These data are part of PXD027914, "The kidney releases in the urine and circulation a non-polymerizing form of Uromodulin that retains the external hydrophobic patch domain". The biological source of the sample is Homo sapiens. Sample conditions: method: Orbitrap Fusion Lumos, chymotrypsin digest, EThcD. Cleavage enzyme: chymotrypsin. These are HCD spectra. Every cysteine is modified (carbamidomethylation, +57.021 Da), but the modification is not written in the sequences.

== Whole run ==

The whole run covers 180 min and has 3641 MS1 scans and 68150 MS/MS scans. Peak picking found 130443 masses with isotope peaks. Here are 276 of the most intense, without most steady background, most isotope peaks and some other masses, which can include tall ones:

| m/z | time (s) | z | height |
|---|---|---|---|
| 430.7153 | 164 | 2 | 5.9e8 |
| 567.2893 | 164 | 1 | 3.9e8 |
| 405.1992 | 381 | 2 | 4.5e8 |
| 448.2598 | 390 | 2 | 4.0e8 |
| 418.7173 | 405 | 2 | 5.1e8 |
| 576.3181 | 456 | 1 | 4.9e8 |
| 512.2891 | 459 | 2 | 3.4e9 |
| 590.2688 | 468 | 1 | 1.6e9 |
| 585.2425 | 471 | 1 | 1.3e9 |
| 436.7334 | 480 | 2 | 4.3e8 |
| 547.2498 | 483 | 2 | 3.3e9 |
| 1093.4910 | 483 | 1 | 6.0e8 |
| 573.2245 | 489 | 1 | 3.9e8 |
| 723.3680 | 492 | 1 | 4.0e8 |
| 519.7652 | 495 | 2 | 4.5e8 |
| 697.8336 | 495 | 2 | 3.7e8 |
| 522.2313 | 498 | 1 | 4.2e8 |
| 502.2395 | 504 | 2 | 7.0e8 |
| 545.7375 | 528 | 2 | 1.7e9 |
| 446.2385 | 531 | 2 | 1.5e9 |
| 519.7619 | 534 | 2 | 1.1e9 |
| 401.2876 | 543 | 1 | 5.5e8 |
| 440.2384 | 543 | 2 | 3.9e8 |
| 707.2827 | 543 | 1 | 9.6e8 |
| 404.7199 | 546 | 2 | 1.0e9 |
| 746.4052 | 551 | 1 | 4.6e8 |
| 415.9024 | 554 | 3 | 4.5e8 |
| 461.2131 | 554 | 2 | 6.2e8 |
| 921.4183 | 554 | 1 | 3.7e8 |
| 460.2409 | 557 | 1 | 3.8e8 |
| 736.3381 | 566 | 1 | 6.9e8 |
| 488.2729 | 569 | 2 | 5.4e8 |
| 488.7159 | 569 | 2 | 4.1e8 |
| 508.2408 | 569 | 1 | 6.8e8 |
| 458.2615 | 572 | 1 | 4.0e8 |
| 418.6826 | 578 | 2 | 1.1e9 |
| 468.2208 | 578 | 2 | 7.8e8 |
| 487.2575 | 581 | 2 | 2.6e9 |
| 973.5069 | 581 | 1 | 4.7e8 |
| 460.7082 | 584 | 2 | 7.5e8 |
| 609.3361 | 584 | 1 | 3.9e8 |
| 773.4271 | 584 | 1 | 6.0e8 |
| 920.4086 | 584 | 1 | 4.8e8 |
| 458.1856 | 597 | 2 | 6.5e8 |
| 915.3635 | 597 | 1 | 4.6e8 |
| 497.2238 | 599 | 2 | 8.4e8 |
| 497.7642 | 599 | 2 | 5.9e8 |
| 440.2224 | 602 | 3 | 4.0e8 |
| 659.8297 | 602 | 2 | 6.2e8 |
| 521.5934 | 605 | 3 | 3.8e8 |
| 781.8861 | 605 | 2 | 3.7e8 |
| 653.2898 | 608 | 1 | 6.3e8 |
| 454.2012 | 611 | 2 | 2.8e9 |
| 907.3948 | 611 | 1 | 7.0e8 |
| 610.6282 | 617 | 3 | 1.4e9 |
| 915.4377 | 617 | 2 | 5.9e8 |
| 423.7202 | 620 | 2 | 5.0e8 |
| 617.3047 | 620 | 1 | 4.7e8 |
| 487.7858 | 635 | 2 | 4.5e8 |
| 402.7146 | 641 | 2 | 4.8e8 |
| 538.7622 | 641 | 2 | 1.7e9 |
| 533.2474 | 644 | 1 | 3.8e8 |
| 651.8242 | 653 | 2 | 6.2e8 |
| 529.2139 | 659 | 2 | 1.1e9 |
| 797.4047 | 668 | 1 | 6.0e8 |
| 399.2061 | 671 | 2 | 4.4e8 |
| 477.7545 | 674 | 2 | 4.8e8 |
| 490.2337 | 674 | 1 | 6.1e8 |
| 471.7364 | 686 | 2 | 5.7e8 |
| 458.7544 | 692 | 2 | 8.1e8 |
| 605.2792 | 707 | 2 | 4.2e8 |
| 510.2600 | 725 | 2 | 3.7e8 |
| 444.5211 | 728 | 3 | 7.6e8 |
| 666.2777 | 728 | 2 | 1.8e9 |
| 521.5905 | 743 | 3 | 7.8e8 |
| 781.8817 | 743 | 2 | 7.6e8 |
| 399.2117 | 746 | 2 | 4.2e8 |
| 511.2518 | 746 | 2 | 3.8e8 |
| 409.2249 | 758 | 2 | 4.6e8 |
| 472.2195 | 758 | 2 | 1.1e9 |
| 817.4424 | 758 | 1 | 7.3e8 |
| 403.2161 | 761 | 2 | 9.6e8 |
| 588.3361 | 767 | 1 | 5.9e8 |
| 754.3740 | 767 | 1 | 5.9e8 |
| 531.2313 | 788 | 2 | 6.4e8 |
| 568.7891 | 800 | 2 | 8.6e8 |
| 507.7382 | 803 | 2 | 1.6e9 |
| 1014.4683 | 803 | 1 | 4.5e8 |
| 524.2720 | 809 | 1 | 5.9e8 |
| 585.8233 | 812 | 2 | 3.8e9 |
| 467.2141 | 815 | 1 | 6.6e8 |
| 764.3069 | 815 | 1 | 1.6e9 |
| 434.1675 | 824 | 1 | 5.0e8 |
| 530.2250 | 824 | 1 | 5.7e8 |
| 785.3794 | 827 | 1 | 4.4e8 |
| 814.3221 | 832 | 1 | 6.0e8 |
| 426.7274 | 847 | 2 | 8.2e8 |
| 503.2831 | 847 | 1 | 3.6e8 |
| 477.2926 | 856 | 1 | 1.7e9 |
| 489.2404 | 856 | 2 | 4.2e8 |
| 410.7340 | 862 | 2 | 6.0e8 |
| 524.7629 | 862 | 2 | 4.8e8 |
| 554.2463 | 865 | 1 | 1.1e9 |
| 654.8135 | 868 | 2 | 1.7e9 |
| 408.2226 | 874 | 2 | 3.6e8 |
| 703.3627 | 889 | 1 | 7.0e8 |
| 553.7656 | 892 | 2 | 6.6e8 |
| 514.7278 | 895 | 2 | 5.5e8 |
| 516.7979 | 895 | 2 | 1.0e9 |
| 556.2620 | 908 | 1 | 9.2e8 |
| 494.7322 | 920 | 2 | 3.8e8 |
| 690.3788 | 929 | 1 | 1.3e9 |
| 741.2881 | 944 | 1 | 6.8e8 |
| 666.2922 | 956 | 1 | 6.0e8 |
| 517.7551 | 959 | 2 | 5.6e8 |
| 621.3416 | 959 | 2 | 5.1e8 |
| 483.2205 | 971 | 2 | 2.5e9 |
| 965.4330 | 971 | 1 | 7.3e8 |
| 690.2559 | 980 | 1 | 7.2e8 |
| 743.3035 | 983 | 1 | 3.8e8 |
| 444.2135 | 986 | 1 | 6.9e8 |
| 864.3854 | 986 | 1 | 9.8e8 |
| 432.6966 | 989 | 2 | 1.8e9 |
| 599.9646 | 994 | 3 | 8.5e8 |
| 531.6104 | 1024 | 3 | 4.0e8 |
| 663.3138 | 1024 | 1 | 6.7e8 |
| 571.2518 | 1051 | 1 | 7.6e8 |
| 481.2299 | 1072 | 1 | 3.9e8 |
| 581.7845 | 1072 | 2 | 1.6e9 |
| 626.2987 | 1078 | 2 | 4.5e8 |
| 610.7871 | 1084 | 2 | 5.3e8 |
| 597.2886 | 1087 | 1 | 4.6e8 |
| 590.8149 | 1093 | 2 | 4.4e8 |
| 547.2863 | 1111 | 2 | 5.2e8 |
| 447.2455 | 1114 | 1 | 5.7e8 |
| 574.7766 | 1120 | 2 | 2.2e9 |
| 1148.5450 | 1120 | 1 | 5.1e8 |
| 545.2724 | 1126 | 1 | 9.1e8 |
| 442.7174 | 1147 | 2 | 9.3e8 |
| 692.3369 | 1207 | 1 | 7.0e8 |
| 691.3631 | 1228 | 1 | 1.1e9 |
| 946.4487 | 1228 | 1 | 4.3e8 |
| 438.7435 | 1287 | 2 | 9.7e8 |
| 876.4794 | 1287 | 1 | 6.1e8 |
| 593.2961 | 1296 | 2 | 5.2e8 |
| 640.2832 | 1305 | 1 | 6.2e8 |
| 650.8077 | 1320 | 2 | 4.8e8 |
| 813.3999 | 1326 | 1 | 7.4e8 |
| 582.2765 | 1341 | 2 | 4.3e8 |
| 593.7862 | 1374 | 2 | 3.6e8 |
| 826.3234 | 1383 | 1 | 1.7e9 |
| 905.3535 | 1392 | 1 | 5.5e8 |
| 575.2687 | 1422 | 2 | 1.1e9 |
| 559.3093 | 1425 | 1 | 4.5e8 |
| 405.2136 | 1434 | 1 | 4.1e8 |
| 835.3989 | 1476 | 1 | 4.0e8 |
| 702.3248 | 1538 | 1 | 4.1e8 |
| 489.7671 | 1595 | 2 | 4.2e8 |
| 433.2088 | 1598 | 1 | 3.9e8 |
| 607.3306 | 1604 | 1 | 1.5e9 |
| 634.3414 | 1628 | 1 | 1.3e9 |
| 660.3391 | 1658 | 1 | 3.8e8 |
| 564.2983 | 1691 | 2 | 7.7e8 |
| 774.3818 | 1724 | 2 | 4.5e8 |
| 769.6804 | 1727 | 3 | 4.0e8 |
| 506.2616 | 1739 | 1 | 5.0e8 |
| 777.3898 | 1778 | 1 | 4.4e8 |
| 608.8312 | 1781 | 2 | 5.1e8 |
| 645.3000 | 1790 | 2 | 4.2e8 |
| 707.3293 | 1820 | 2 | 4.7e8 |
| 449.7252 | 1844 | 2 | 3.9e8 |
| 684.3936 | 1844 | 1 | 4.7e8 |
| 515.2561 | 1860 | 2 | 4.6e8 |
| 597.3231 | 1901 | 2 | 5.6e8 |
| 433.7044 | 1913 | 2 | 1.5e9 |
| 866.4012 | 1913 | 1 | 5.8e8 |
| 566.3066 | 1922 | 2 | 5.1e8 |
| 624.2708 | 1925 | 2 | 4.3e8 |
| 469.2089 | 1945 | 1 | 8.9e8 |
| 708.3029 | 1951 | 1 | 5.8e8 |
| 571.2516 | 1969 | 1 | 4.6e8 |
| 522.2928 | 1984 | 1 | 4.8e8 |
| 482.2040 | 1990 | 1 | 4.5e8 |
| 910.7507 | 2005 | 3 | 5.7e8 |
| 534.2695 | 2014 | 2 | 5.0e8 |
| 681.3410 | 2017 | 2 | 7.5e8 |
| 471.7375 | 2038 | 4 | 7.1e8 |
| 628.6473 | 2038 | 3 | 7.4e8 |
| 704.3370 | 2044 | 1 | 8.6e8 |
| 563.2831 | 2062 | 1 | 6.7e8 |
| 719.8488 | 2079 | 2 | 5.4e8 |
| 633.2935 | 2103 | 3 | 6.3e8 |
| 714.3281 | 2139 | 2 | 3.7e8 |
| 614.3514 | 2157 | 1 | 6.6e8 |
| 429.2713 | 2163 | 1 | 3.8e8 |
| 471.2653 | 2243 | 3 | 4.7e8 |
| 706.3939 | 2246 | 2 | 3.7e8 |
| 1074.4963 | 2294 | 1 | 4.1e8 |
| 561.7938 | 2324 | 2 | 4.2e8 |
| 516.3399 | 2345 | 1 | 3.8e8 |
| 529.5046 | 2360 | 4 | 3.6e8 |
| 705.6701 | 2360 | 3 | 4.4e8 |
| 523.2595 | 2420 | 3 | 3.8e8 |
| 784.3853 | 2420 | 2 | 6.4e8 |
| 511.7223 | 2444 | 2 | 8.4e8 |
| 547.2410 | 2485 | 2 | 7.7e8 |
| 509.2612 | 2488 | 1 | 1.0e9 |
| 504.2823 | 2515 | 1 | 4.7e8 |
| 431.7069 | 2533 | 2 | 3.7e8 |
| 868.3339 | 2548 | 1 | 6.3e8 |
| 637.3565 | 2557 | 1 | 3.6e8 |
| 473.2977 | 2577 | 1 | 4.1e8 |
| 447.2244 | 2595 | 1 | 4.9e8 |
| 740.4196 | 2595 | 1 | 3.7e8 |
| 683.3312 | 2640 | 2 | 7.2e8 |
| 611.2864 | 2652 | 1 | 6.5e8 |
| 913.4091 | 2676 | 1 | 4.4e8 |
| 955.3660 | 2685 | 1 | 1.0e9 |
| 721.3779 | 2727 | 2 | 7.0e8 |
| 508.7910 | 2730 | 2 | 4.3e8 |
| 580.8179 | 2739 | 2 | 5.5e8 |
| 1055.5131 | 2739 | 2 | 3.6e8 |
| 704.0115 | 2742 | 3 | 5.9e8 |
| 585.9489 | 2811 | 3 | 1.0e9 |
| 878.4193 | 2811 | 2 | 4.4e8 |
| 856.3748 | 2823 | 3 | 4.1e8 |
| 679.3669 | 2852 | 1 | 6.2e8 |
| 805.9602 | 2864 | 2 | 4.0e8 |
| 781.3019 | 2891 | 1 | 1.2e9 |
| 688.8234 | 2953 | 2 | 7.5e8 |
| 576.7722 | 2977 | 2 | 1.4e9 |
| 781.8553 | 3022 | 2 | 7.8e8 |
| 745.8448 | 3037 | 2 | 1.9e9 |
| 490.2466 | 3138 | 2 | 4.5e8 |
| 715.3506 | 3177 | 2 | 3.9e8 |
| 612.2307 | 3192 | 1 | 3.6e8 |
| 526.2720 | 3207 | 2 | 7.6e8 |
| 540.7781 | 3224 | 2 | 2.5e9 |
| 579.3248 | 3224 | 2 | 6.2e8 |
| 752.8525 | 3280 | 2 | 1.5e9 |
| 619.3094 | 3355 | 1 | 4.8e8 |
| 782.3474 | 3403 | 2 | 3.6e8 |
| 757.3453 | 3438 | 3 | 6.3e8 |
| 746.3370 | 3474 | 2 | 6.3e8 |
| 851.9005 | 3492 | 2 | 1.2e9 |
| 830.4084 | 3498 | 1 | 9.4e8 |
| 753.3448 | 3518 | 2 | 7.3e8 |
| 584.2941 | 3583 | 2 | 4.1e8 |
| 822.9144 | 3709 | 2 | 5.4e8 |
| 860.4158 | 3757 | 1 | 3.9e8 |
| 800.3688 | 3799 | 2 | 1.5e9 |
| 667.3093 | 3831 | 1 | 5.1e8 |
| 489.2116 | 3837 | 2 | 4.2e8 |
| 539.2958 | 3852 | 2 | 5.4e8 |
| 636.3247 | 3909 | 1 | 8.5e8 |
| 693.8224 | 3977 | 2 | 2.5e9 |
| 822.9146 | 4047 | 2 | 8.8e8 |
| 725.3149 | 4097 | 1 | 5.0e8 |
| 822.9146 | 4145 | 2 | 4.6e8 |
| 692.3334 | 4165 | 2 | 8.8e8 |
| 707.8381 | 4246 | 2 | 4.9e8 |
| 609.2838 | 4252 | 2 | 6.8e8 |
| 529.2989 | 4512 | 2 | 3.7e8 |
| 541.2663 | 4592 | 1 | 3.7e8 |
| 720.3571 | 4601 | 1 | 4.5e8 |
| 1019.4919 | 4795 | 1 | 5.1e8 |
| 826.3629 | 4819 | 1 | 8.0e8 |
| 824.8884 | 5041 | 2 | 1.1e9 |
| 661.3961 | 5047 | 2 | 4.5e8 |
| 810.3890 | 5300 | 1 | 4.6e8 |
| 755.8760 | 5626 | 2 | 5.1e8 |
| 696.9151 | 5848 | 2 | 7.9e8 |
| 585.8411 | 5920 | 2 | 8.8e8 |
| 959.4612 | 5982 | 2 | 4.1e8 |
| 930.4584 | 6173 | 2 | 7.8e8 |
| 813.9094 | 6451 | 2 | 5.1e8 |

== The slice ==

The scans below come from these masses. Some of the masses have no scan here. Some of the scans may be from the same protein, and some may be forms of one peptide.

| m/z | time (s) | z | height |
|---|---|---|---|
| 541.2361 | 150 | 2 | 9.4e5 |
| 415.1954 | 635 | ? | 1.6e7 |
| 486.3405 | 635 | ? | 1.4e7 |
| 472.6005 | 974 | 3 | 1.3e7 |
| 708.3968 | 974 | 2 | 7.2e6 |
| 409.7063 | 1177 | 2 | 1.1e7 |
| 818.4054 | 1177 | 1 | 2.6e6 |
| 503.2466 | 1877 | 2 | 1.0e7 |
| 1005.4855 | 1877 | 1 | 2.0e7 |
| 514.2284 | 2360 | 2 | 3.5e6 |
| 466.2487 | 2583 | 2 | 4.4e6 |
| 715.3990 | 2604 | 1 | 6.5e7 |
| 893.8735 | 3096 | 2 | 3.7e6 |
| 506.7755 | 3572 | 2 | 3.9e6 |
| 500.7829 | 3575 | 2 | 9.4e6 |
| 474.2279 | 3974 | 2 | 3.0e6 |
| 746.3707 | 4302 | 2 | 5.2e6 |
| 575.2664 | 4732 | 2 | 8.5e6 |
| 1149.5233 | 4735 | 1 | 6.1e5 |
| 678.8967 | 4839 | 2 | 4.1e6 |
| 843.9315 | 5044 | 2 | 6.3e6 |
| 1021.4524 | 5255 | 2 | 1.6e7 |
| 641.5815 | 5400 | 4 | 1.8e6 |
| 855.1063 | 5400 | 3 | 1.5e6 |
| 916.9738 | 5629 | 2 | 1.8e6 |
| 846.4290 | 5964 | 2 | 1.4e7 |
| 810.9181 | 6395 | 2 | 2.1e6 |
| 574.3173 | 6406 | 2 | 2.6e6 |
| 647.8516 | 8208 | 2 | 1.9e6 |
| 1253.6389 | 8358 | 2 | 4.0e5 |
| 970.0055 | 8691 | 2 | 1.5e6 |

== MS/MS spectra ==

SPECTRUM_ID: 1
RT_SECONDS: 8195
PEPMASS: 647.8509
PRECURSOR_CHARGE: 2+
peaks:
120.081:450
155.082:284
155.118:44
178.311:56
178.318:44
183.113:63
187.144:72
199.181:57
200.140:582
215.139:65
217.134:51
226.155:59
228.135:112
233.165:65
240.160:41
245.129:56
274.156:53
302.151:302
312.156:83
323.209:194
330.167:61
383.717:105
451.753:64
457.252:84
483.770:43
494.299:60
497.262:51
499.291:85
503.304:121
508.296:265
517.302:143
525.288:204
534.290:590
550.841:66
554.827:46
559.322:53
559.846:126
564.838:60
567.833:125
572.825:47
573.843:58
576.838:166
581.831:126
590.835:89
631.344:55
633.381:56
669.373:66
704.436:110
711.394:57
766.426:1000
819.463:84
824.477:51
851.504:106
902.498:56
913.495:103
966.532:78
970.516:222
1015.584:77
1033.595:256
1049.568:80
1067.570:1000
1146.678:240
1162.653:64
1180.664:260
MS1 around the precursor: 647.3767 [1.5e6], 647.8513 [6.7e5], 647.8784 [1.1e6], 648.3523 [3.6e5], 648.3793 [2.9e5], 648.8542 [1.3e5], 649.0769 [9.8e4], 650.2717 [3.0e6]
Shortlist: {"NIPGFPTVRFF": "very high"}
Fragment matches:
y5+: 669.373
y6+: 766.426
y6++: 383.717
y7+: 913.495
y7++: 457.252
y8+: 970.516
y9+: 1067.570
y9++: 534.290
y10+: 1180.664
y10++: 590.835
b2+: 228.135
y9-H2O+: 1049.568
y9-H2O++: 525.288
y10-H2O+: 1162.653
y10-H2O++: 581.831
a2+: 200.140
internal PG: 155.082
internal FP-CO: 217.134
internal FP: 245.129
internal PGF: 302.151
F immonium: 120.081

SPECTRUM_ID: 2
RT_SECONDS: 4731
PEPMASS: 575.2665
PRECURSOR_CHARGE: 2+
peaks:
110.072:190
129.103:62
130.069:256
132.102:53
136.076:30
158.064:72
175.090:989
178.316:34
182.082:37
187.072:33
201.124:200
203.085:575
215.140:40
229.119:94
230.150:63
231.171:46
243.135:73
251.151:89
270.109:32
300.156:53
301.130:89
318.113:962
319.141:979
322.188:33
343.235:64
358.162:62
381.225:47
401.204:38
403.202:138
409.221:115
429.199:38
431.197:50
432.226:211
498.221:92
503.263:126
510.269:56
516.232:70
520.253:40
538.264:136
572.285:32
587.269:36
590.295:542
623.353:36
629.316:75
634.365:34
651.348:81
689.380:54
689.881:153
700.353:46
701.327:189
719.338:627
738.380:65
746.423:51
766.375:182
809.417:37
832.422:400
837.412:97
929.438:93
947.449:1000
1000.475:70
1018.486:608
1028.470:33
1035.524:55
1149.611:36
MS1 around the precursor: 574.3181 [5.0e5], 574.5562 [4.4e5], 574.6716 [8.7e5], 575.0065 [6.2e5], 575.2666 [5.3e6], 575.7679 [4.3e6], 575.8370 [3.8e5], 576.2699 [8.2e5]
Shortlist: {"MADLESALHY": "very high"}
Fragment matches:
y1+: 182.082
y2+: 319.141
y3+: 432.226
y4+: 503.263
y5+: 590.295
y6+: 719.338
y7+: 832.422
y8+: 947.449
y9+: 1018.486
b2+: 203.085
b3+: 318.113
b4+: 431.197
y2-H2O+: 301.130
y5-H2O+: 572.285
y6-H2O+: 701.327
y8-H2O+: 929.438
y9-H2O+: 1000.475
a2+: 175.090
a4+: 403.202
internal AD: 187.072
internal DL-CO: 201.124
internal LE-CO: 215.140
internal DL: 229.119
internal LE: 243.135
internal LH: 251.151
internal ADL: 300.156
internal ALH: 322.188
internal DLE: 358.162
internal LESA: 401.204
internal SALH: 409.221
internal ADLE: 429.199
H immonium: 110.072
Y immonium: 136.076

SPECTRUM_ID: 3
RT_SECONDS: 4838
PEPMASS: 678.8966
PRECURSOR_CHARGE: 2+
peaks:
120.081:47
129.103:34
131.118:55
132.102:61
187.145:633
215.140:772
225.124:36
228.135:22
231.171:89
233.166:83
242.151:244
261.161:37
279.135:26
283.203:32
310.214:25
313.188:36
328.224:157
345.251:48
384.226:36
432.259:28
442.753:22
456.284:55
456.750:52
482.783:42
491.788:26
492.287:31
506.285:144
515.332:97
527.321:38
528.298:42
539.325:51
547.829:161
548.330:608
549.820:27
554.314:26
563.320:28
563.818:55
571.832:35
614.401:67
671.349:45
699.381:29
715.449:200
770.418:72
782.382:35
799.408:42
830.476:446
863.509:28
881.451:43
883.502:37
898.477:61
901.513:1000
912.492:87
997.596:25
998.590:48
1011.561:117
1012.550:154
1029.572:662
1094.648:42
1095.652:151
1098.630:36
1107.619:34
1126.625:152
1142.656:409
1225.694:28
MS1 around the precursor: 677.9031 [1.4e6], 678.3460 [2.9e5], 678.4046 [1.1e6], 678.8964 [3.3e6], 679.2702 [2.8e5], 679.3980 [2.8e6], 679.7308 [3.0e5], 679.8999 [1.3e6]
Shortlist: {"TLLQADTVRGAVL": "very high"}
Fragment matches:
y1+: 132.102
y2+: 231.171
y5+: 515.332
y6+: 614.401
y7+: 715.449
y8+: 830.476
y9+: 901.513
y10+: 1029.572
y11+: 1142.656
y11++: 571.832
b2+: 215.140
b3+: 328.224
b4+: 456.284
b5+: 527.321
b10++: 528.298
b11+: 1126.625
b11++: 563.818
b12+: 1225.694
y9-H2O+: 883.502
y10-H2O+: 1011.561
y10-NH3+: 1012.550
y10-H2O++: 506.285
y11-NH3++: 563.320
b3-H2O+: 310.214
a2+: 187.145
a11+: 1098.630
internal GAV: 228.135
internal LQ: 242.151
internal LQA: 313.188

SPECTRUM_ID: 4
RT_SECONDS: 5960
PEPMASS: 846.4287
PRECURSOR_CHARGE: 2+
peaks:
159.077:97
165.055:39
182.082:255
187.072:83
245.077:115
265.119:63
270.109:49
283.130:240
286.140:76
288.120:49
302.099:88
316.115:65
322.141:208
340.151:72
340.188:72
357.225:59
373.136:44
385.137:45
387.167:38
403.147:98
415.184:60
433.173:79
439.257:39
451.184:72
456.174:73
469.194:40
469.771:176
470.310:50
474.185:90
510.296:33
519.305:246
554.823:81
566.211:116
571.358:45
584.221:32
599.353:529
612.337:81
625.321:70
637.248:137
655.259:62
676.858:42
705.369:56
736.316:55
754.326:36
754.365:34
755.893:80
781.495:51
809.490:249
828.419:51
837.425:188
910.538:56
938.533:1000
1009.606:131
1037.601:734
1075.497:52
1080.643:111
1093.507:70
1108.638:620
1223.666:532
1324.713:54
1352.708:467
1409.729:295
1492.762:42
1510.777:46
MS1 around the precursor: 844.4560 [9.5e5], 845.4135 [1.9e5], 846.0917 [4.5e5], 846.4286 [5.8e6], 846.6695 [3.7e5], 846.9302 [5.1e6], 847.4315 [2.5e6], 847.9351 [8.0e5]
Shortlist: {"SLRIEPLEVADEGTY": "very high"}
Fragment matches:
y1+: 182.082
y2+: 283.130
y3+: 340.151
y4+: 469.194
y5+: 584.221
y6+: 655.259
y7+: 754.326
y10+: 1093.507
b3+: 357.225
b4+: 470.310
b5+: 599.353
b7+: 809.490
b8+: 938.533
b8++: 469.771
b9+: 1037.601
b9++: 519.305
b10+: 1108.638
b10++: 554.823
b11+: 1223.666
b11++: 612.337
b12+: 1352.708
b12++: 676.858
b13+: 1409.729
b13++: 705.369
b14+: 1510.777
b14++: 755.893
y2-H2O+: 265.119
y3-H2O+: 322.141
y4-H2O+: 451.184
y5-H2O+: 566.211
y6-H2O+: 637.248
y7-H2O+: 736.316
y10-H2O+: 1075.497
b9-H2O++: 510.296
b14-H2O+: 1492.762
a5+: 571.358
a7+: 781.495
a8+: 910.538
a9+: 1009.606
a10+: 1080.643
a12+: 1324.713
parent-H2O++: 837.425
internal GT: 159.077
internal AD: 187.072
internal DE: 245.077
internal EGT-H2O: 270.109
internal VAD: 286.140
internal EGT: 288.120
internal DEG: 302.099
internal ADE: 316.115
internal IEP: 340.188
internal ADEG: 373.136
internal DEGT: 403.147
internal EVAD: 415.184
internal PLEV: 439.257
internal PLEVAD: 625.321

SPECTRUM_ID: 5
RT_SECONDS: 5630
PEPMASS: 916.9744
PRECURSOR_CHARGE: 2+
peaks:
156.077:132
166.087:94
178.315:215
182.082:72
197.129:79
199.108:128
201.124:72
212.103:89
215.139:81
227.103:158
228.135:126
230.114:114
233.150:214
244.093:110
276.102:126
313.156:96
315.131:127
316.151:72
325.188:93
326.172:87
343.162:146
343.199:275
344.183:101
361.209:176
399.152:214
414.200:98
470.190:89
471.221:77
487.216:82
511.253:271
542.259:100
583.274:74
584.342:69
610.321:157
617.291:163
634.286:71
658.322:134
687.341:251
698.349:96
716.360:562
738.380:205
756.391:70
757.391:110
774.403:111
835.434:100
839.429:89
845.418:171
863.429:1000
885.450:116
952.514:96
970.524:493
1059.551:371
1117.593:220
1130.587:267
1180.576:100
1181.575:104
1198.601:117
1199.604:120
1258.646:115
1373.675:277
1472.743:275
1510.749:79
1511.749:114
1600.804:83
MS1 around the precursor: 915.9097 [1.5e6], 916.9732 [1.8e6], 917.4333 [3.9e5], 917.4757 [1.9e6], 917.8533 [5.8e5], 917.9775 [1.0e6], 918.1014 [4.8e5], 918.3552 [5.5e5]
Shortlist: {"TKN[+0.9840]GSGAVFPVAGADVQTL": "high"}
Fragment matches:
y2+: 233.150
y3+: 361.209
y8+: 774.403
y10+: 970.524
y11+: 1117.593
b7+: 617.291
b8+: 716.360
b9+: 863.429
b11+: 1059.551
b12+: 1130.587
b14+: 1258.646
b15+: 1373.675
b15++: 687.341
b16+: 1472.743
b17+: 1600.804
y2-H2O+: 215.139
y3-H2O+: 343.199
y3-NH3+: 344.183
y8-H2O+: 756.391
y10-H2O+: 952.514
b5-H2O+: 471.221
b8-H2O+: 698.349
b9-H2O+: 845.418
a9+: 835.434
internal PV: 197.129
internal QT-H2O: 212.103
internal VQ: 228.135
internal QT: 230.114
internal GAD: 244.093
internal AGAD: 315.131
internal PVAG: 325.188
internal DVQ: 343.162
internal ADVQ: 414.200
internal PVAGAD: 511.253

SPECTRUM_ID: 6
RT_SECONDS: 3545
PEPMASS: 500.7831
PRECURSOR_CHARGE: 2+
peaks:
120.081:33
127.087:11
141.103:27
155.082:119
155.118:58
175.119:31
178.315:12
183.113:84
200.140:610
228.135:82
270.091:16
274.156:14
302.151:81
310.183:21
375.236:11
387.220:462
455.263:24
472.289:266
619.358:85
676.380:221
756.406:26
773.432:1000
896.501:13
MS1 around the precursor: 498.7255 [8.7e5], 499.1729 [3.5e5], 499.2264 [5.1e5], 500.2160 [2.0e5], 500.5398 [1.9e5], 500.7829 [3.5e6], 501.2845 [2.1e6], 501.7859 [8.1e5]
Against scan 1, the neutral mass is about 294.14 Da lighter. Recurring here: that scan's b2+. Shifted by that mass, divided by the ion's charge: scan 1's y5+ to 375.236 (y3+ here), y6+ to 472.289 (y4+ here), y7+ to 619.358 (y5+ here), y7++ to 310.183 (y5++ here), y8+ to 676.380 (y6+ here).
Shortlist: {"NIPGFPTVR": "very high"}
Fragment matches:
y1+: 175.119
y3+: 375.236
y4+: 472.289
y5+: 619.358
y5++: 310.183
y6+: 676.380
y7+: 773.432
y7++: 387.220
b2+: 228.135
y4-NH3+: 455.263
y7-NH3+: 756.406
a2+: 200.140
internal PG-CO: 127.087
internal PG: 155.082
internal PGF: 302.151
F immonium: 120.081

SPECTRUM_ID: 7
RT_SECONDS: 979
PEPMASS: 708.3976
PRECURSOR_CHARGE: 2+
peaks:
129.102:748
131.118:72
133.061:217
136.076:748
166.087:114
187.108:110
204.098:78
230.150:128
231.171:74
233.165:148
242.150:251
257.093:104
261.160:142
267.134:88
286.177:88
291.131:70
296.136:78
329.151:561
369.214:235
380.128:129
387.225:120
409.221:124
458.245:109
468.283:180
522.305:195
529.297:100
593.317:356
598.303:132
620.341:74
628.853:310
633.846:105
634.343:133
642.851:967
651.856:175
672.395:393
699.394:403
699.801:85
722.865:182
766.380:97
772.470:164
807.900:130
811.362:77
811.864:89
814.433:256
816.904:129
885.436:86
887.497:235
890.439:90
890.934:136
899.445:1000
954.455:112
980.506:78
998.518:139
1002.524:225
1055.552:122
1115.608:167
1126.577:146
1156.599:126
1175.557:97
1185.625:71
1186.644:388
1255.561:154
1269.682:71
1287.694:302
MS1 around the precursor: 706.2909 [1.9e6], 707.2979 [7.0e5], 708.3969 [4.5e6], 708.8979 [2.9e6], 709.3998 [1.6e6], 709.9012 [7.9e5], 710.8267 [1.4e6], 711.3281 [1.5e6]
Shortlist: {"KTALDDRKEGAVL": "very high"}
Fragment matches:
y2+: 231.171
y7+: 772.470
y8+: 887.497
y9+: 1002.524
y10+: 1115.608
y11+: 1186.644
y12+: 1287.694
b2+: 230.150
b5+: 529.297
b11+: 1185.625
b11++: 593.317
b12++: 642.851
y12-H2O+: 1269.682
b12-H2O++: 633.846
b12-NH3++: 634.343
parent-H2O++: 699.394
internal TAL: 286.177

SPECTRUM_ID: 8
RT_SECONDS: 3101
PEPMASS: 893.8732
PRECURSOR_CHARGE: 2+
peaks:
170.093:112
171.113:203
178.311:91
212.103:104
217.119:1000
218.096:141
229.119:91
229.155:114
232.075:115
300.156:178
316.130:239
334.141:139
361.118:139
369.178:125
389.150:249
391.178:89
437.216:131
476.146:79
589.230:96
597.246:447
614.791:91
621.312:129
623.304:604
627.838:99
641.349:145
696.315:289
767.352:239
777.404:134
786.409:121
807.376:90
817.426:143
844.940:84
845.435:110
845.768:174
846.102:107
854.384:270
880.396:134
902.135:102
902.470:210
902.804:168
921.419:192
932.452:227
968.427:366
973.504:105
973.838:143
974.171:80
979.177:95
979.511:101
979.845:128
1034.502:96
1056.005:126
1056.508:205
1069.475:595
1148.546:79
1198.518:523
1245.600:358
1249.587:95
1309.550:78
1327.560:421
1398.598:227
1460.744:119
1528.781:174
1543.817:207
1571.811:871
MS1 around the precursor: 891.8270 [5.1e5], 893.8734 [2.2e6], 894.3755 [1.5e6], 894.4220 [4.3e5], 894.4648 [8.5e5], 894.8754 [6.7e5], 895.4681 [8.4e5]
Shortlist: {"LDCAEETNSAVCRDF": "very high"}
Fragment matches:
y3+: 437.216
y4+: 597.246
y5+: 696.315
y6+: 767.352
y7+: 854.384
y8+: 968.427
y9+: 1069.475
y10+: 1198.518
y11+: 1327.560
y12+: 1398.598
b2+: 229.119
b3+: 389.150
b5+: 589.230
y11-H2O+: 1309.550
internal CAE: 361.118
internal DCAE: 476.146

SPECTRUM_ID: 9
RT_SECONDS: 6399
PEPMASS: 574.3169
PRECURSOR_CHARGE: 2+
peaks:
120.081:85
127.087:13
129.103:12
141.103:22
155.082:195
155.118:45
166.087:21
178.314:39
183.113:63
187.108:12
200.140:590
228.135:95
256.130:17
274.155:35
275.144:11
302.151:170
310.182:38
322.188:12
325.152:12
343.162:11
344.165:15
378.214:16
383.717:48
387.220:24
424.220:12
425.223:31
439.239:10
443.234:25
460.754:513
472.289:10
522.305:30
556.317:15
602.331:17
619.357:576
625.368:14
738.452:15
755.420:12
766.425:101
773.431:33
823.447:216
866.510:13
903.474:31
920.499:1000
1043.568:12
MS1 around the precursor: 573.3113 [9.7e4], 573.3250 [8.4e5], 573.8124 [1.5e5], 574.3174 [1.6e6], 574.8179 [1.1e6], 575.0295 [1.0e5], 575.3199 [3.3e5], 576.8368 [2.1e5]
Compared with scan 6, this peptide measures about 147.07 Da heavier. The peaks in common include scan 6's b2+. Shifted by that mass, divided by the ion's charge: that scan's y1+ to 322.188 (y2+ here), y3+ to 522.305 (y4+ here), y4+ to 619.357 (y5+ here), y5+ to 766.425 (y6+ here), y5++ to 383.717 (y6++ here).
Shortlist: {"NIPGFPTVRF": "very high"}
Fragment matches:
y1+: 166.087
y2+: 322.188
y4+: 522.305
y5+: 619.357
y5++: 310.182
y6+: 766.425
y6++: 383.717
y7+: 823.447
y8+: 920.499
y8++: 460.754
b2+: 228.135
y5-NH3+: 602.331
y8-NH3+: 903.474
a2+: 200.140
internal PG-CO: 127.087
internal PG: 155.082
internal PGF: 302.151
F immonium: 120.081

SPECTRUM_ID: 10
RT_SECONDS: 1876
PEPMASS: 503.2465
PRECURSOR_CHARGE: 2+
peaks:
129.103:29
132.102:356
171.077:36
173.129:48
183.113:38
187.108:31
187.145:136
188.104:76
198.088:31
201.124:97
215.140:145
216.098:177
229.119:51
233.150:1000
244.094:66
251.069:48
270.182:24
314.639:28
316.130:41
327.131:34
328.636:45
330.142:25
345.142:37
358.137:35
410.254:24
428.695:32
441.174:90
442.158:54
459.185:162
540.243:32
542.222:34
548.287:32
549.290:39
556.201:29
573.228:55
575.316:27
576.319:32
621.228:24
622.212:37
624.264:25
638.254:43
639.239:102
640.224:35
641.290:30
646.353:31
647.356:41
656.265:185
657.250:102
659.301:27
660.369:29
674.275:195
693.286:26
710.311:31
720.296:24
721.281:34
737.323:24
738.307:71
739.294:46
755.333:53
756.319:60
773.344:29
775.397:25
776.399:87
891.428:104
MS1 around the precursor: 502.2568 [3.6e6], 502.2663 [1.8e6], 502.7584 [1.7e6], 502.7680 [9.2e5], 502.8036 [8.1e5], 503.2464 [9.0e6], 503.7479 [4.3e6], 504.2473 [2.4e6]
Shortlist: {"NTNENTVTL": "very high"}
Fragment matches:
y1+: 132.102
y2+: 233.150
b2+: 216.098
b3+: 330.142
b4+: 459.185
b5+: 573.228
b6+: 674.275
b7+: 773.344
y2-H2O+: 215.140
b2-H2O+: 198.088
b4-H2O+: 441.174
b4-NH3+: 442.158
b5-NH3+: 556.201
b6-H2O+: 656.265
b6-NH3+: 657.250
b7-H2O+: 755.333
b7-NH3+: 756.319
a2+: 188.104
internal TV-CO: 173.129
internal TV-H2O: 183.113
internal TV: 201.124
internal NE: 244.094
internal TNE-H2O: 327.131
internal TNE: 345.142
internal NEN: 358.137

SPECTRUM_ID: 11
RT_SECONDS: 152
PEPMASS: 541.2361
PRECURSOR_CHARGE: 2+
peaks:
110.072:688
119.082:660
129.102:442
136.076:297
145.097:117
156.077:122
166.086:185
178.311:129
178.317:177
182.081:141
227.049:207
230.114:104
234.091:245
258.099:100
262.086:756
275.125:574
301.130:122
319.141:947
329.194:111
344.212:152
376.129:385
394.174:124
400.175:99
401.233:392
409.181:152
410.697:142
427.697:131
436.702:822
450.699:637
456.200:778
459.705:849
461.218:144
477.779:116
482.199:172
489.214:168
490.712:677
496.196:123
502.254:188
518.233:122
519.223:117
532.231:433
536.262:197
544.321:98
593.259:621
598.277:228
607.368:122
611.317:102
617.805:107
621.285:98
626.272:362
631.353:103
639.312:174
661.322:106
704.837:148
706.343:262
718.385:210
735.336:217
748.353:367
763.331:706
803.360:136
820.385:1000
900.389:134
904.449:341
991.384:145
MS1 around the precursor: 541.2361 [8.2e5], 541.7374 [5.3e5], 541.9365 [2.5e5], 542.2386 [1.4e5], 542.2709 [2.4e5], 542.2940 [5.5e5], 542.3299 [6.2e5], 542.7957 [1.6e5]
Shortlist: {"TCNLHHHY": "very high"}
Fragment matches:
y1+: 182.081
y2+: 319.141
y3+: 456.200
y4+: 593.259
y5+: 706.343
y6+: 820.385
y6++: 410.697
y7++: 490.712
b2+: 262.086
b3+: 376.129
b4+: 489.214
b5+: 626.272
b6+: 763.331
b7+: 900.389
b7++: 450.699
y2-H2O+: 301.130
y6-NH3+: 803.360
y7-NH3++: 482.199
a2+: 234.091
a4+: 461.218
a5+: 598.277
a6+: 735.336
parent-H2O++: 532.231
internal HH: 275.125
internal NLHH: 502.254
H immonium: 110.072
Y immonium: 136.076

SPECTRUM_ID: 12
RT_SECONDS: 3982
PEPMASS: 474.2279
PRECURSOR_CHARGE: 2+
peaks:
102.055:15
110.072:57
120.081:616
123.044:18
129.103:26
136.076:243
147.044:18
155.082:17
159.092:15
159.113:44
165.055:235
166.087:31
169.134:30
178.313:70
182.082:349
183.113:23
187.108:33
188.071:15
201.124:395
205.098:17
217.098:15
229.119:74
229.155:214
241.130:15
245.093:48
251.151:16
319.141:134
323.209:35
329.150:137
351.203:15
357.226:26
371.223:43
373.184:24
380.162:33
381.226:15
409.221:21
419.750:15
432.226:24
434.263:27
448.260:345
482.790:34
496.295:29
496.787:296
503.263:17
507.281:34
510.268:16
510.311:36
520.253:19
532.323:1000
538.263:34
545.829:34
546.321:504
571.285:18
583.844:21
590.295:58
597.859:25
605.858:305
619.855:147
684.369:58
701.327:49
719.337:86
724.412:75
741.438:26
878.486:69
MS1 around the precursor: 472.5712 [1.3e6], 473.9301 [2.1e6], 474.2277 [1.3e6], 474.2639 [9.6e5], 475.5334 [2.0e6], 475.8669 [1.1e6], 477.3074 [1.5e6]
Against scan 2, this peptide measures about 202.08 Da lighter. The peaks in common include that scan's y1+, y2+, y3+, y4+, y5+ and y6+. Moved by the same mass: that scan's b4+ to 229.119 (b2+ here).
Shortlist: {"DLESALHY": "very high"}
Fragment matches:
y1+: 182.082
y2+: 319.141
y3+: 432.226
y4+: 503.263
y5+: 590.295
y6+: 719.337
b2+: 229.119
y6-H2O+: 701.327
a2+: 201.124
internal SALH: 409.221
E immonium: 102.055
H immonium: 110.072
Y immonium: 136.076

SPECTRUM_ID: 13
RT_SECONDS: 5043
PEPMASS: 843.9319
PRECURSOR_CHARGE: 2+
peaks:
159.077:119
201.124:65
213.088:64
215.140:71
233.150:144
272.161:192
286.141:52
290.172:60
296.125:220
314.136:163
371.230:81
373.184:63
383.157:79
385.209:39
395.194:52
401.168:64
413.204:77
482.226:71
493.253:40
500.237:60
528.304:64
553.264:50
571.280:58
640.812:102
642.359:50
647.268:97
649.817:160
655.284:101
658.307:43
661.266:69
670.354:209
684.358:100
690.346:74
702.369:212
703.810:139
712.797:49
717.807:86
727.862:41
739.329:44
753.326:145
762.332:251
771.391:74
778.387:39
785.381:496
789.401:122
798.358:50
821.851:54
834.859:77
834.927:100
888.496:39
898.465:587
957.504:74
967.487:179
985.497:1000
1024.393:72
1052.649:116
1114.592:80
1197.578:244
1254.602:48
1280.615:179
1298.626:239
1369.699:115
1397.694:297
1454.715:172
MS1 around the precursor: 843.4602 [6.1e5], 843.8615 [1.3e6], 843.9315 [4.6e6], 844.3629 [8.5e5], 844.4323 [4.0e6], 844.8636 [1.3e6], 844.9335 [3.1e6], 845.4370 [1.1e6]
Shortlist: {"SREPTVDISPDTVGTL": "very high"}
Fragment matches:
y2+: 233.150
y3+: 290.172
y7+: 702.369
y8+: 789.401
b3+: 373.184
b5+: 571.280
b6+: 670.354
b7+: 785.381
b8+: 898.465
b9+: 985.497
b9++: 493.253
b11+: 1197.578
b12+: 1298.626
b12++: 649.817
b13+: 1397.694
b14+: 1454.715
b14++: 727.862
b15++: 778.387
y2-H2O+: 215.140
y3-H2O+: 272.161
y4-H2O+: 371.230
y7-H2O+: 684.358
y8-H2O+: 771.391
b9-H2O+: 967.487
b12-H2O+: 1280.615
b12-H2O++: 640.812
b13-H2O++: 690.346
a6+: 642.359
a9+: 957.504
a13+: 1369.699
parent-H2O++: 834.927
internal GT: 159.077
internal TV: 201.124
internal PD: 213.088
internal PDT-H2O: 296.125
internal PDT: 314.136
internal SPDT: 401.168
internal PTVD: 413.204

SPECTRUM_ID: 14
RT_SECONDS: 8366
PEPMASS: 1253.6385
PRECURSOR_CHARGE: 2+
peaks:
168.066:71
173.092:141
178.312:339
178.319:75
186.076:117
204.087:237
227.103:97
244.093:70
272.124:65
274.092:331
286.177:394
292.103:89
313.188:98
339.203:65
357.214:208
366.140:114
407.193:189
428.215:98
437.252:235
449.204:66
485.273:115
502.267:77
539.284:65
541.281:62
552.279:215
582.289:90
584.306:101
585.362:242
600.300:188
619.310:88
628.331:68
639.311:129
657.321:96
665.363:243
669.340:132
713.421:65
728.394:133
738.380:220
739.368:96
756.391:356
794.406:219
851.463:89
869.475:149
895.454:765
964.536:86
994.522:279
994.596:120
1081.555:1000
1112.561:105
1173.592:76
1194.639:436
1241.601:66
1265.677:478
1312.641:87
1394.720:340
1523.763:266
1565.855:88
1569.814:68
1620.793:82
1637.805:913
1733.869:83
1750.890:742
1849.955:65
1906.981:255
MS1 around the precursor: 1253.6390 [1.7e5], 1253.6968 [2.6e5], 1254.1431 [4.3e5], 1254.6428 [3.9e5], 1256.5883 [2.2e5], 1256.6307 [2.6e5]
Shortlist: {"TALAQDGVINEEALSVTELDRVY": "very high"}
Fragment matches:
y3+: 437.252
y4+: 552.279
y5+: 665.363
y6+: 794.406
y7+: 895.454
y8+: 994.522
y9+: 1081.555
y10+: 1194.639
y11+: 1265.677
y12+: 1394.720
y13+: 1523.763
y14+: 1637.805
y15+: 1750.890
y16+: 1849.955
y17+: 1906.981
b2+: 173.092
b3+: 286.177
b4+: 357.214
b5+: 485.273
b6+: 600.300
b7+: 657.321
b8+: 756.391
b9+: 869.475
b11+: 1112.561
b12+: 1241.601
b13+: 1312.641
y15-NH3+: 1733.869
b4-H2O+: 339.203
b6-H2O+: 582.289
b7-H2O+: 639.311
b8-H2O+: 738.380
b8-NH3+: 739.368
b9-H2O+: 851.463
a8+: 728.394
internal QD: 244.093
internal DGV: 272.124
internal LAQ: 313.188
internal LAQD: 428.215

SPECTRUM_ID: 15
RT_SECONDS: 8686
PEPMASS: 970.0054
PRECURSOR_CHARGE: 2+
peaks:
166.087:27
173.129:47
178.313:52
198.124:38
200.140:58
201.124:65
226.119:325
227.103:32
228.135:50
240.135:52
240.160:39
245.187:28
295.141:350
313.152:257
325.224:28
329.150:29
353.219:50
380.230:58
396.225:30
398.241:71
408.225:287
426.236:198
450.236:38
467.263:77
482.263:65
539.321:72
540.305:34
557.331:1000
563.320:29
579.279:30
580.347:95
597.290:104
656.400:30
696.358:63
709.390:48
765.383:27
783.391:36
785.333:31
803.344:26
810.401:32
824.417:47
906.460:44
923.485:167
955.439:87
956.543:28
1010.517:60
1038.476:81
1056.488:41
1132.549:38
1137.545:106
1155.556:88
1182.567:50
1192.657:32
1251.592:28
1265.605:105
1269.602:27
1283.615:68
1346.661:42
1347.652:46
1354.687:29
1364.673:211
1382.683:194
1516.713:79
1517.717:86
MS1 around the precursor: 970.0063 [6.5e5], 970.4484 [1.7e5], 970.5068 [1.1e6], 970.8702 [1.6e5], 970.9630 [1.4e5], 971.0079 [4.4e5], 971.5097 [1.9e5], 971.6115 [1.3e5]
Shortlist: {"NLPAAIEDVSGDTVPQSIL": "very high"}
Fragment matches:
y2+: 245.187
y5+: 557.331
y6+: 656.400
b2+: 228.135
b4+: 396.225
b5+: 467.263
b6+: 580.347
b7+: 709.390
b8+: 824.417
b9+: 923.485
b10+: 1010.517
b12+: 1182.567
b13+: 1283.615
b14+: 1382.683
y5-H2O+: 539.321
y5-NH3+: 540.305
b5-NH3+: 450.236
b6-NH3+: 563.320
b9-NH3+: 906.460
b13-H2O+: 1265.605
b14-H2O+: 1364.673
a2+: 200.140
a14+: 1354.687
internal TV-CO: 173.129
internal PQ-CO: 198.124
internal TV: 201.124
internal PQ: 226.119
internal PAA: 240.135
internal PQS-H2O: 295.141
internal PQS: 313.152
internal LPAA: 353.219
internal TVPQ: 426.236
internal PAAIE: 482.263
internal PAAIED: 597.290

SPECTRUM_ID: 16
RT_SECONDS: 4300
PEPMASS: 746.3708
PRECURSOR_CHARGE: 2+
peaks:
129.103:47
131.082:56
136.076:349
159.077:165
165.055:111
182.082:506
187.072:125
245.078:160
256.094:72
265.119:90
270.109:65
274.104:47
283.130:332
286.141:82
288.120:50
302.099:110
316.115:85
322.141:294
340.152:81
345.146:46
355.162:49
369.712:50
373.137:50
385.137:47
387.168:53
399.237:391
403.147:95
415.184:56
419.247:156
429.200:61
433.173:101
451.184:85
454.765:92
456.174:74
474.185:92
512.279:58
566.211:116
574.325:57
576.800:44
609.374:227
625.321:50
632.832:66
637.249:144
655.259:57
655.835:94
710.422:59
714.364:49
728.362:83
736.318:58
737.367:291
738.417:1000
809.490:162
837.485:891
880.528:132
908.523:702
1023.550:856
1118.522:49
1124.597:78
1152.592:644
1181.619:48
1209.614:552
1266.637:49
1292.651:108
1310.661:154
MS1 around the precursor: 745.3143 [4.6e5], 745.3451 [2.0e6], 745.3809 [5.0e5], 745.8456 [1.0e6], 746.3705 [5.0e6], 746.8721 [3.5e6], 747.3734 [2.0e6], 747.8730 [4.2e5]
Relative to scan 4, this peptide measures about 200.12 Da lighter. Shared peaks include scan 4's y1+, y2+, y3+ and y6+. Moved by the same mass, divided by the ion's charge: that scan's b5+ to 399.237 (b3+ here), b7+ to 609.374 (b5+ here), b8+ to 738.417 (b6+ here), b8++ to 369.712 (b6++ here), b9+ to 837.485 (b7+ here).
Shortlist: {"RIEPLEVADEGTY": "very high"}
Fragment matches:
y1+: 182.082
y2+: 283.130
y3+: 340.152
y6+: 655.259
b3+: 399.237
b5+: 609.374
b6+: 738.417
b6++: 369.712
b7+: 837.485
b7++: 419.247
b8+: 908.523
b8++: 454.765
b9+: 1023.550
b9++: 512.279
b10+: 1152.592
b10++: 576.800
b11+: 1209.614
b12+: 1310.661
b12++: 655.835
y2-H2O+: 265.119
y3-H2O+: 322.141
y4-H2O+: 451.184
y5-H2O+: 566.211
y6-H2O+: 637.249
y7-H2O+: 736.318
b12-H2O+: 1292.651
a6+: 710.422
a7+: 809.490
a8+: 880.528
a10+: 1124.597
a11+: 1181.619
parent-H2O++: 737.367
internal GT-CO: 131.082
internal GT: 159.077
internal AD: 187.072
internal DE: 245.078
internal EGT-H2O: 270.109
internal VAD: 286.141
internal EGT: 288.120
internal DEG: 302.099
internal ADE: 316.115
internal ADEG: 373.137
internal DEGT: 403.147
internal EVAD: 415.184
internal PLEVAD: 625.321
Y immonium: 136.076

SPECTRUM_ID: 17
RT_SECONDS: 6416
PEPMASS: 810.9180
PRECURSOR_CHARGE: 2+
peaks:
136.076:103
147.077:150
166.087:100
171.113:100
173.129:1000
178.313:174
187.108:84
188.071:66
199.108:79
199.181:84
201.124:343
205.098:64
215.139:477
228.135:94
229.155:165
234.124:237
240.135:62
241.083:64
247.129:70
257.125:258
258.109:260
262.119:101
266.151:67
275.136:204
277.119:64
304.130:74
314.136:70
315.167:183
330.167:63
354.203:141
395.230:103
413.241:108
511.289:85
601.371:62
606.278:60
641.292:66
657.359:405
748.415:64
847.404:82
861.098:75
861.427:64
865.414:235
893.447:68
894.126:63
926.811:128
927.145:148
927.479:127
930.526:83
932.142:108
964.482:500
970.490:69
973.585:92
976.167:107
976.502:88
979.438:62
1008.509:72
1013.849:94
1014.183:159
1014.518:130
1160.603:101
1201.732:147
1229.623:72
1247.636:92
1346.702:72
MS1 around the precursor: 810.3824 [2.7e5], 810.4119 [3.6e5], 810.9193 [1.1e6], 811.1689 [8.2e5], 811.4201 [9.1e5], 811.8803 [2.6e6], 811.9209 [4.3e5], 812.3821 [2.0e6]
Shortlist: {"TDLFEKMVPVSVQQ": "high"}
Fragment matches:
y1+: 147.077
y2+: 275.136
y6+: 657.359
b3+: 330.167
b5+: 606.278
b7+: 865.414
b8+: 964.482
b10+: 1160.603
b11+: 1247.636
b12+: 1346.702
y2-H2O+: 257.125
y2-NH3+: 258.109
b7-H2O+: 847.404
b11-H2O+: 1229.623
internal SVQ: 315.167
internal PVSVQ: 511.289

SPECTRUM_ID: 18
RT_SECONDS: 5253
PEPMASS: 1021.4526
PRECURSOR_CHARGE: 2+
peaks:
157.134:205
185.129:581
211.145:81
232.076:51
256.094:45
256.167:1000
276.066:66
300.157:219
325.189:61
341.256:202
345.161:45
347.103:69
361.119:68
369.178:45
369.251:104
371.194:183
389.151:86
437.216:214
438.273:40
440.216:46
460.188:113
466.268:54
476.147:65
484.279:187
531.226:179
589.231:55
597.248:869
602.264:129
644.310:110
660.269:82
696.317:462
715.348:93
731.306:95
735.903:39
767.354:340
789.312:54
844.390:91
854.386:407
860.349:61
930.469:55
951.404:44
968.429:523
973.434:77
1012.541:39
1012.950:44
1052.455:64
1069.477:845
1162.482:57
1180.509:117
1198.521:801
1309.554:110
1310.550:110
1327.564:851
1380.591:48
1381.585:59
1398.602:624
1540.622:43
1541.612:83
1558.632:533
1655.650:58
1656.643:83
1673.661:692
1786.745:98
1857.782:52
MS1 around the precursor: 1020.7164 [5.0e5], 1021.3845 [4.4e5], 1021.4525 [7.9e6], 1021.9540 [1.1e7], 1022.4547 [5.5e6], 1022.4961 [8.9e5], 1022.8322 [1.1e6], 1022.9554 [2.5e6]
Relative to scan 8, the neutral mass is about 255.16 Da heavier. Recurring here: that scan's y5+, y6+, y7+, y8+, y9+, y10+, y11+ and y12+. Shifted by that mass: scan 8's b2+ to 484.279 (b5+ here), b3+ to 644.310 (b6+ here), b5+ to 844.390 (b8+ here).
Shortlist: {"LAALDCAEETNSAVCRDF": "very high"}
Fragment matches:
y3+: 437.216
y4+: 597.248
y5+: 696.317
y6+: 767.354
y7+: 854.386
y8+: 968.429
y9+: 1069.477
y10+: 1198.521
y11+: 1327.564
y12+: 1398.602
y13+: 1558.632
y14+: 1673.661
y15+: 1786.745
y16+: 1857.782
b2+: 185.129
b3+: 256.167
b4+: 369.251
b5+: 484.279
b6+: 644.310
b7+: 715.348
b8+: 844.390
b9+: 973.434
y8-NH3+: 951.404
y9-NH3+: 1052.455
y10-H2O+: 1180.509
y11-H2O+: 1309.554
y12-H2O+: 1380.591
y12-NH3+: 1381.585
y13-H2O+: 1540.622
y13-NH3+: 1541.612
y14-H2O+: 1655.650
y14-NH3+: 1656.643
b5-H2O+: 466.268
a2+: 157.134
a4+: 341.256
parent-NH3++: 1012.950
internal CA: 232.076
internal DC: 276.066
internal ALD: 300.157
internal DCA: 347.103
internal CAE: 361.119
internal AALD: 371.194
internal LDC: 389.151
internal ALDC: 460.188
internal DCAE: 476.147
y11-H2O+ 13C: 1310.550

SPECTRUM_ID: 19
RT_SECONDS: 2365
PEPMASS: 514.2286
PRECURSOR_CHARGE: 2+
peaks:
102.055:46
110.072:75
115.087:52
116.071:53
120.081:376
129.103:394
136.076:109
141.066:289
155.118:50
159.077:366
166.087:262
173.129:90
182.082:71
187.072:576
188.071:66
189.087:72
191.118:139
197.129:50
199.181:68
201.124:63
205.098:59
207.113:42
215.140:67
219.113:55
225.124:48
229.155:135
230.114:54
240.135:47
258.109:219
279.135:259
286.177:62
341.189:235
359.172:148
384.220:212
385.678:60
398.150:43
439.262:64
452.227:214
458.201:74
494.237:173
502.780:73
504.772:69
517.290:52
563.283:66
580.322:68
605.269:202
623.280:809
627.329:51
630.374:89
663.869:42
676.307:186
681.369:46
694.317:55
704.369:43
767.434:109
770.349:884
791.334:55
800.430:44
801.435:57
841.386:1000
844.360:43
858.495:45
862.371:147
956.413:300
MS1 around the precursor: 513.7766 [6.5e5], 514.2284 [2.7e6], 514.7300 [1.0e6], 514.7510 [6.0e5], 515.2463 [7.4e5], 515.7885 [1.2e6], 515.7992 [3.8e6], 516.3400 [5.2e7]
Shortlist: {"ADAFERGDF": "very high"}
Fragment matches:
y1+: 166.087
y4+: 494.237
y5+: 623.280
y6+: 770.349
y6++: 385.678
y7+: 841.386
y8+: 956.413
b2+: 187.072
b3+: 258.109
b8+: 862.371
y5-H2O+: 605.269
b8-H2O+: 844.360
a2+: 159.077
a3+: 230.114
internal AF-CO: 191.118
internal AF: 219.113
internal ERGD: 458.201
E immonium: 102.055
F immonium: 120.081

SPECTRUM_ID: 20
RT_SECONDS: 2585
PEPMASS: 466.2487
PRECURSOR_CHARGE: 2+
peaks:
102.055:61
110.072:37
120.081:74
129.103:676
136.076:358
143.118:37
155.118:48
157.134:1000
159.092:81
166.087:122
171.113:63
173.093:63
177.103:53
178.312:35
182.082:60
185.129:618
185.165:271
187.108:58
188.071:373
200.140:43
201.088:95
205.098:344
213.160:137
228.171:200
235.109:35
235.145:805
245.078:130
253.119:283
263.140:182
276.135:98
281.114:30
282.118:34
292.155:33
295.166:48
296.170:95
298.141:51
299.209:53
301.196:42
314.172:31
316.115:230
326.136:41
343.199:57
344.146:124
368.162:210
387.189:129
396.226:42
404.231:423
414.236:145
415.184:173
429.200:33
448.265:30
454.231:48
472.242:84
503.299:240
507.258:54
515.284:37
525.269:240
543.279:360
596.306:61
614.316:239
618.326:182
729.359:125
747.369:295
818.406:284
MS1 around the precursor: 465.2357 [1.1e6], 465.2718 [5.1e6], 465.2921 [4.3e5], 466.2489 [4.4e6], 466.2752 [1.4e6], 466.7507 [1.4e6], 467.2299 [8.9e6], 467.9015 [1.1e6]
Shortlist: {"LAEDVKAW": "very high"}
Fragment matches:
y1+: 205.098
y2+: 276.135
y3+: 404.231
y4+: 503.299
y5+: 618.326
y6+: 747.369
y7+: 818.406
b2+: 185.129
b3+: 314.172
b4+: 429.200
y6-H2O+: 729.359
a2+: 157.134
internal VKA: 299.209
internal AED: 316.115
internal EDV-H2O: 326.136
internal DVK: 343.199
internal EDV: 344.146
internal DVKA: 414.236
internal AEDV: 415.184
internal EDVK: 472.242
E immonium: 102.055
W immonium: 159.092

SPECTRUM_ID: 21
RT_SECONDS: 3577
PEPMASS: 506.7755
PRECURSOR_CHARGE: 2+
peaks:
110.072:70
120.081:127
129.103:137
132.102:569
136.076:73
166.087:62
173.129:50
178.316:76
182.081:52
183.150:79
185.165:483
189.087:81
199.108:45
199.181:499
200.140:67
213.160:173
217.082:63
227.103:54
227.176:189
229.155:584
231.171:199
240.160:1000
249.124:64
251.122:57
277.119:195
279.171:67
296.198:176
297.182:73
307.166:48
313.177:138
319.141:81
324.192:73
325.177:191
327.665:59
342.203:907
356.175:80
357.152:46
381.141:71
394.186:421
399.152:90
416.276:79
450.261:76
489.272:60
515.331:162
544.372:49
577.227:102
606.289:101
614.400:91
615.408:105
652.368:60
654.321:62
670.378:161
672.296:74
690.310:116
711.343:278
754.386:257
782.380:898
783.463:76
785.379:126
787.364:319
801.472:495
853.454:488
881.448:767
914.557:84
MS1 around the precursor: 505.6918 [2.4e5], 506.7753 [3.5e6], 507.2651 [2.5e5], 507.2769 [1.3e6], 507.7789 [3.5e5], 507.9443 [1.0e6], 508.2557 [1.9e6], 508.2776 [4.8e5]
Against scan 3, the neutral mass is about 344.24 Da lighter. The peaks in common include that scan's y1+, y2+, y5+ and y6+. Shifted by that mass, divided by the ion's charge: that scan's b10++ to 356.175 (b7++ here), b11+ to 782.380 (b8+ here), b12+ to 881.448 (b9+ here).
Shortlist: {"[-17.0265]-QADTVRGAVL": "very high"}
Fragment matches:
y1+: 132.102
y2+: 231.171
y5+: 515.331
y6+: 614.400
b4+: 399.152
b6+: 654.321
b6++: 327.665
b7+: 711.343
b7++: 356.175
b8+: 782.380
b9+: 881.448
y2-H2O+: 213.160
b4-H2O+: 381.141
a8+: 754.386
a9+: 853.454

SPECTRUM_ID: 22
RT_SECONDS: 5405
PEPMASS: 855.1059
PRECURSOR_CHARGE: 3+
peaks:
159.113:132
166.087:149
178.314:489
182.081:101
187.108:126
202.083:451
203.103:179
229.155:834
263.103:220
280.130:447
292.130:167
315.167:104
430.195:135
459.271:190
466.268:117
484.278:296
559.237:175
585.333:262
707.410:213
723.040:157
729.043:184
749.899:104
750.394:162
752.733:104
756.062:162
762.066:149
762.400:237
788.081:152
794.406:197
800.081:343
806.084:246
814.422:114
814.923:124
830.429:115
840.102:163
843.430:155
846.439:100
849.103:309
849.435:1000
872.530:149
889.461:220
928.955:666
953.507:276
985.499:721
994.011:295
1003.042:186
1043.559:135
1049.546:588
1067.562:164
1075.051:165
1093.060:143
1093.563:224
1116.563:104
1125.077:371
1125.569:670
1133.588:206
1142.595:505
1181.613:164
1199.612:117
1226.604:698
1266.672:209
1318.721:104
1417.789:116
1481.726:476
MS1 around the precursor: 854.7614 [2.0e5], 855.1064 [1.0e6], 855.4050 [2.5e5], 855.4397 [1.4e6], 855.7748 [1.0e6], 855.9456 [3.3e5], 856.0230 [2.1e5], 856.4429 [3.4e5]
Shortlist: {"SNLDEVKKEREGLENDLKSVNF": "very high"}
Fragment matches:
y1+: 166.087
y2+: 280.130
y6+: 707.410
y15++: 889.461
y16++: 953.507
y17++: 1003.042
y18++: 1067.562
y19++: 1125.077
y20++: 1181.613
y20+++: 788.081
b2+: 202.083
b3+: 315.167
b4+: 430.195
b5+: 559.237
b13++: 749.899
b14++: 814.422
b16++: 928.955
b17++: 985.499
b18++: 1049.546
b19++: 1093.060
b20++: 1142.595
b21++: 1199.612
y2-NH3+: 263.103
y19-NH3++: 1116.563
b20-H2O++: 1133.588
parent-H2O+++: 849.103
parent-NH3+++: 849.435
internal SV-CO: 159.113
internal SV: 187.108
b13++ 13C: 750.394
b14++ 13C: 814.923
b19++ 13C: 1093.563

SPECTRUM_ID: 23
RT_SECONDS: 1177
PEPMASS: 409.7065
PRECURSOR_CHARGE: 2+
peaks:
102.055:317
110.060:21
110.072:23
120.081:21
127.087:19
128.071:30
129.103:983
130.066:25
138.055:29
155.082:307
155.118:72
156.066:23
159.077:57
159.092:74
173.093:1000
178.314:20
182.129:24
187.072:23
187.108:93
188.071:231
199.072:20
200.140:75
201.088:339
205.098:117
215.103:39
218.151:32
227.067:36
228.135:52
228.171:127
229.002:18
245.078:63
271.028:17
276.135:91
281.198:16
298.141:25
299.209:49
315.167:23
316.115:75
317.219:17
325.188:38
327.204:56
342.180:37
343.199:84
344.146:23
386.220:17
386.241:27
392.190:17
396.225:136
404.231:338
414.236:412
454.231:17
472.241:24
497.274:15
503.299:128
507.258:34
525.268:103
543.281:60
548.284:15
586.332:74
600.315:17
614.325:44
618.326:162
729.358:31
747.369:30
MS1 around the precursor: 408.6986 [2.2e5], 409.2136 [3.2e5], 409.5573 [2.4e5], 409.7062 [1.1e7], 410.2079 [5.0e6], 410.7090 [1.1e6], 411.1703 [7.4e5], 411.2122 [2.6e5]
Compared with scan 20, this peptide measures about 113.08 Da lighter. Recurring here: scan 20's y1+, y2+, y3+, y4+, y5+ and y6+. Moved by the same mass: scan 20's b3+ to 201.088 (b2+ here), b4+ to 316.115 (b3+ here).
Shortlist: {"AEDVKAW": "very high"}
Fragment matches:
y1+: 205.098
y2+: 276.135
y3+: 404.231
y4+: 503.299
y5+: 618.326
y6+: 747.369
b2+: 201.088
b3+: 316.115
b5+: 543.281
y3-H2O+: 386.220
y5-H2O+: 600.315
y6-H2O+: 729.358
b5-H2O+: 525.268
a2+: 173.093
internal VKA: 299.209
internal DVK: 343.199
internal EDV: 344.146
internal DVKA: 414.236
internal EDVK: 472.241
E immonium: 102.055
W immonium: 159.092

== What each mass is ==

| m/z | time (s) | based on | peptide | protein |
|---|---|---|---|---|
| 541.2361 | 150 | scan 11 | TCNLHHHY | MXRA8 |
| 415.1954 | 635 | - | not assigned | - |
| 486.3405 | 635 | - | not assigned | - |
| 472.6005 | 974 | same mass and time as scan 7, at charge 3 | KTALDDRKEGAVL | QSOX1 |
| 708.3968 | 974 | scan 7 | KTALDDRKEGAVL | QSOX1 |
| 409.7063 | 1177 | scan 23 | AEDVKAW | QSOX1 |
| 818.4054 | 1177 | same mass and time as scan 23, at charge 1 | AEDVKAW | QSOX1 |
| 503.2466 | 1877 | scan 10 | NTNENTVTL | - |
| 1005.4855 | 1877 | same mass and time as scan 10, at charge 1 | NTNENTVTL | - |
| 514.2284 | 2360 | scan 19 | ADAFERGDF | MXRA8 |
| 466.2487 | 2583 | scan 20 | LAEDVKAW | QSOX1 |
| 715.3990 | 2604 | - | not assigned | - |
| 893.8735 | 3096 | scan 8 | LDCAEETNSAVCRDF | QSOX1 |
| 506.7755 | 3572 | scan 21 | [-17.0265]-QADTVRGAVL | QSOX1 |
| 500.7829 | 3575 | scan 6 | NIPGFPTVR | QSOX1 |
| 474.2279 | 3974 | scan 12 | DLESALHY | QSOX1 |
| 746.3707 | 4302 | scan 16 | RIEPLEVADEGTY | MXRA8 |
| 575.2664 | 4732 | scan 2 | MADLESALHY | QSOX1 |
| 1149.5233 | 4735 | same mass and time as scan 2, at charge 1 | MADLESALHY | QSOX1 |
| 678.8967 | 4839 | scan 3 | TLLQADTVRGAVL | QSOX1 |
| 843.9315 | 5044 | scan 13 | SREPTVDISPDTVGTL | PDCD6IP |
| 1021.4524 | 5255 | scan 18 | LAALDCAEETNSAVCRDF | QSOX1 |
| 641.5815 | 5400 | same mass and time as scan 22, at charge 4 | SNLDEVKKEREGLENDLKSVNF | PDCD6IP |
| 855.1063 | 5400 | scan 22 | SNLDEVKKEREGLENDLKSVNF | PDCD6IP |
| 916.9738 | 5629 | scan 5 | TKN[+0.9840]GSGAVFPVAGADVQTL | QSOX1 |
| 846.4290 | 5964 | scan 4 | SLRIEPLEVADEGTY | MXRA8 |
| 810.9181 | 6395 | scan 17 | TDLFEKMVPVSVQQ | PDCD6IP |
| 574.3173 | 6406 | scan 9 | NIPGFPTVRF | QSOX1 |
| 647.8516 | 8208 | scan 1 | NIPGFPTVRFF | QSOX1 |
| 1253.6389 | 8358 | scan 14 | TALAQDGVINEEALSVTELDRVY | PDCD6IP |
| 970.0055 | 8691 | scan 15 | NLPAAIEDVSGDTVPQSIL | PDCD6IP |

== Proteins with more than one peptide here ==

- Scans 1, 2, 3, 5, 6, 7, 8, 9, 12, 18, 20, 21 and 23: 13 peptides of Sulfhydryl oxidase 1 (QSOX1, O00391). These scans cover residues 43-55, 83-90, 96-124, 128-146, 301-310 and 372-384 of its 747 residues.
- Scans 4, 11, 16 and 19: 4 peptides of Matrix remodeling-associated protein 8 (MXRA8, Q9BRK3). These scans cover residues 136-143 and 247-270 of its 442 residues.
- Scans 13, 14, 15, 17 and 22: 5 peptides of Programmed cell death 6-interacting protein (PDCD6IP, Q8WUM4). These scans cover residues 172-187, 352-365, 400-418, 557-578 and 586-608 of its 868 residues.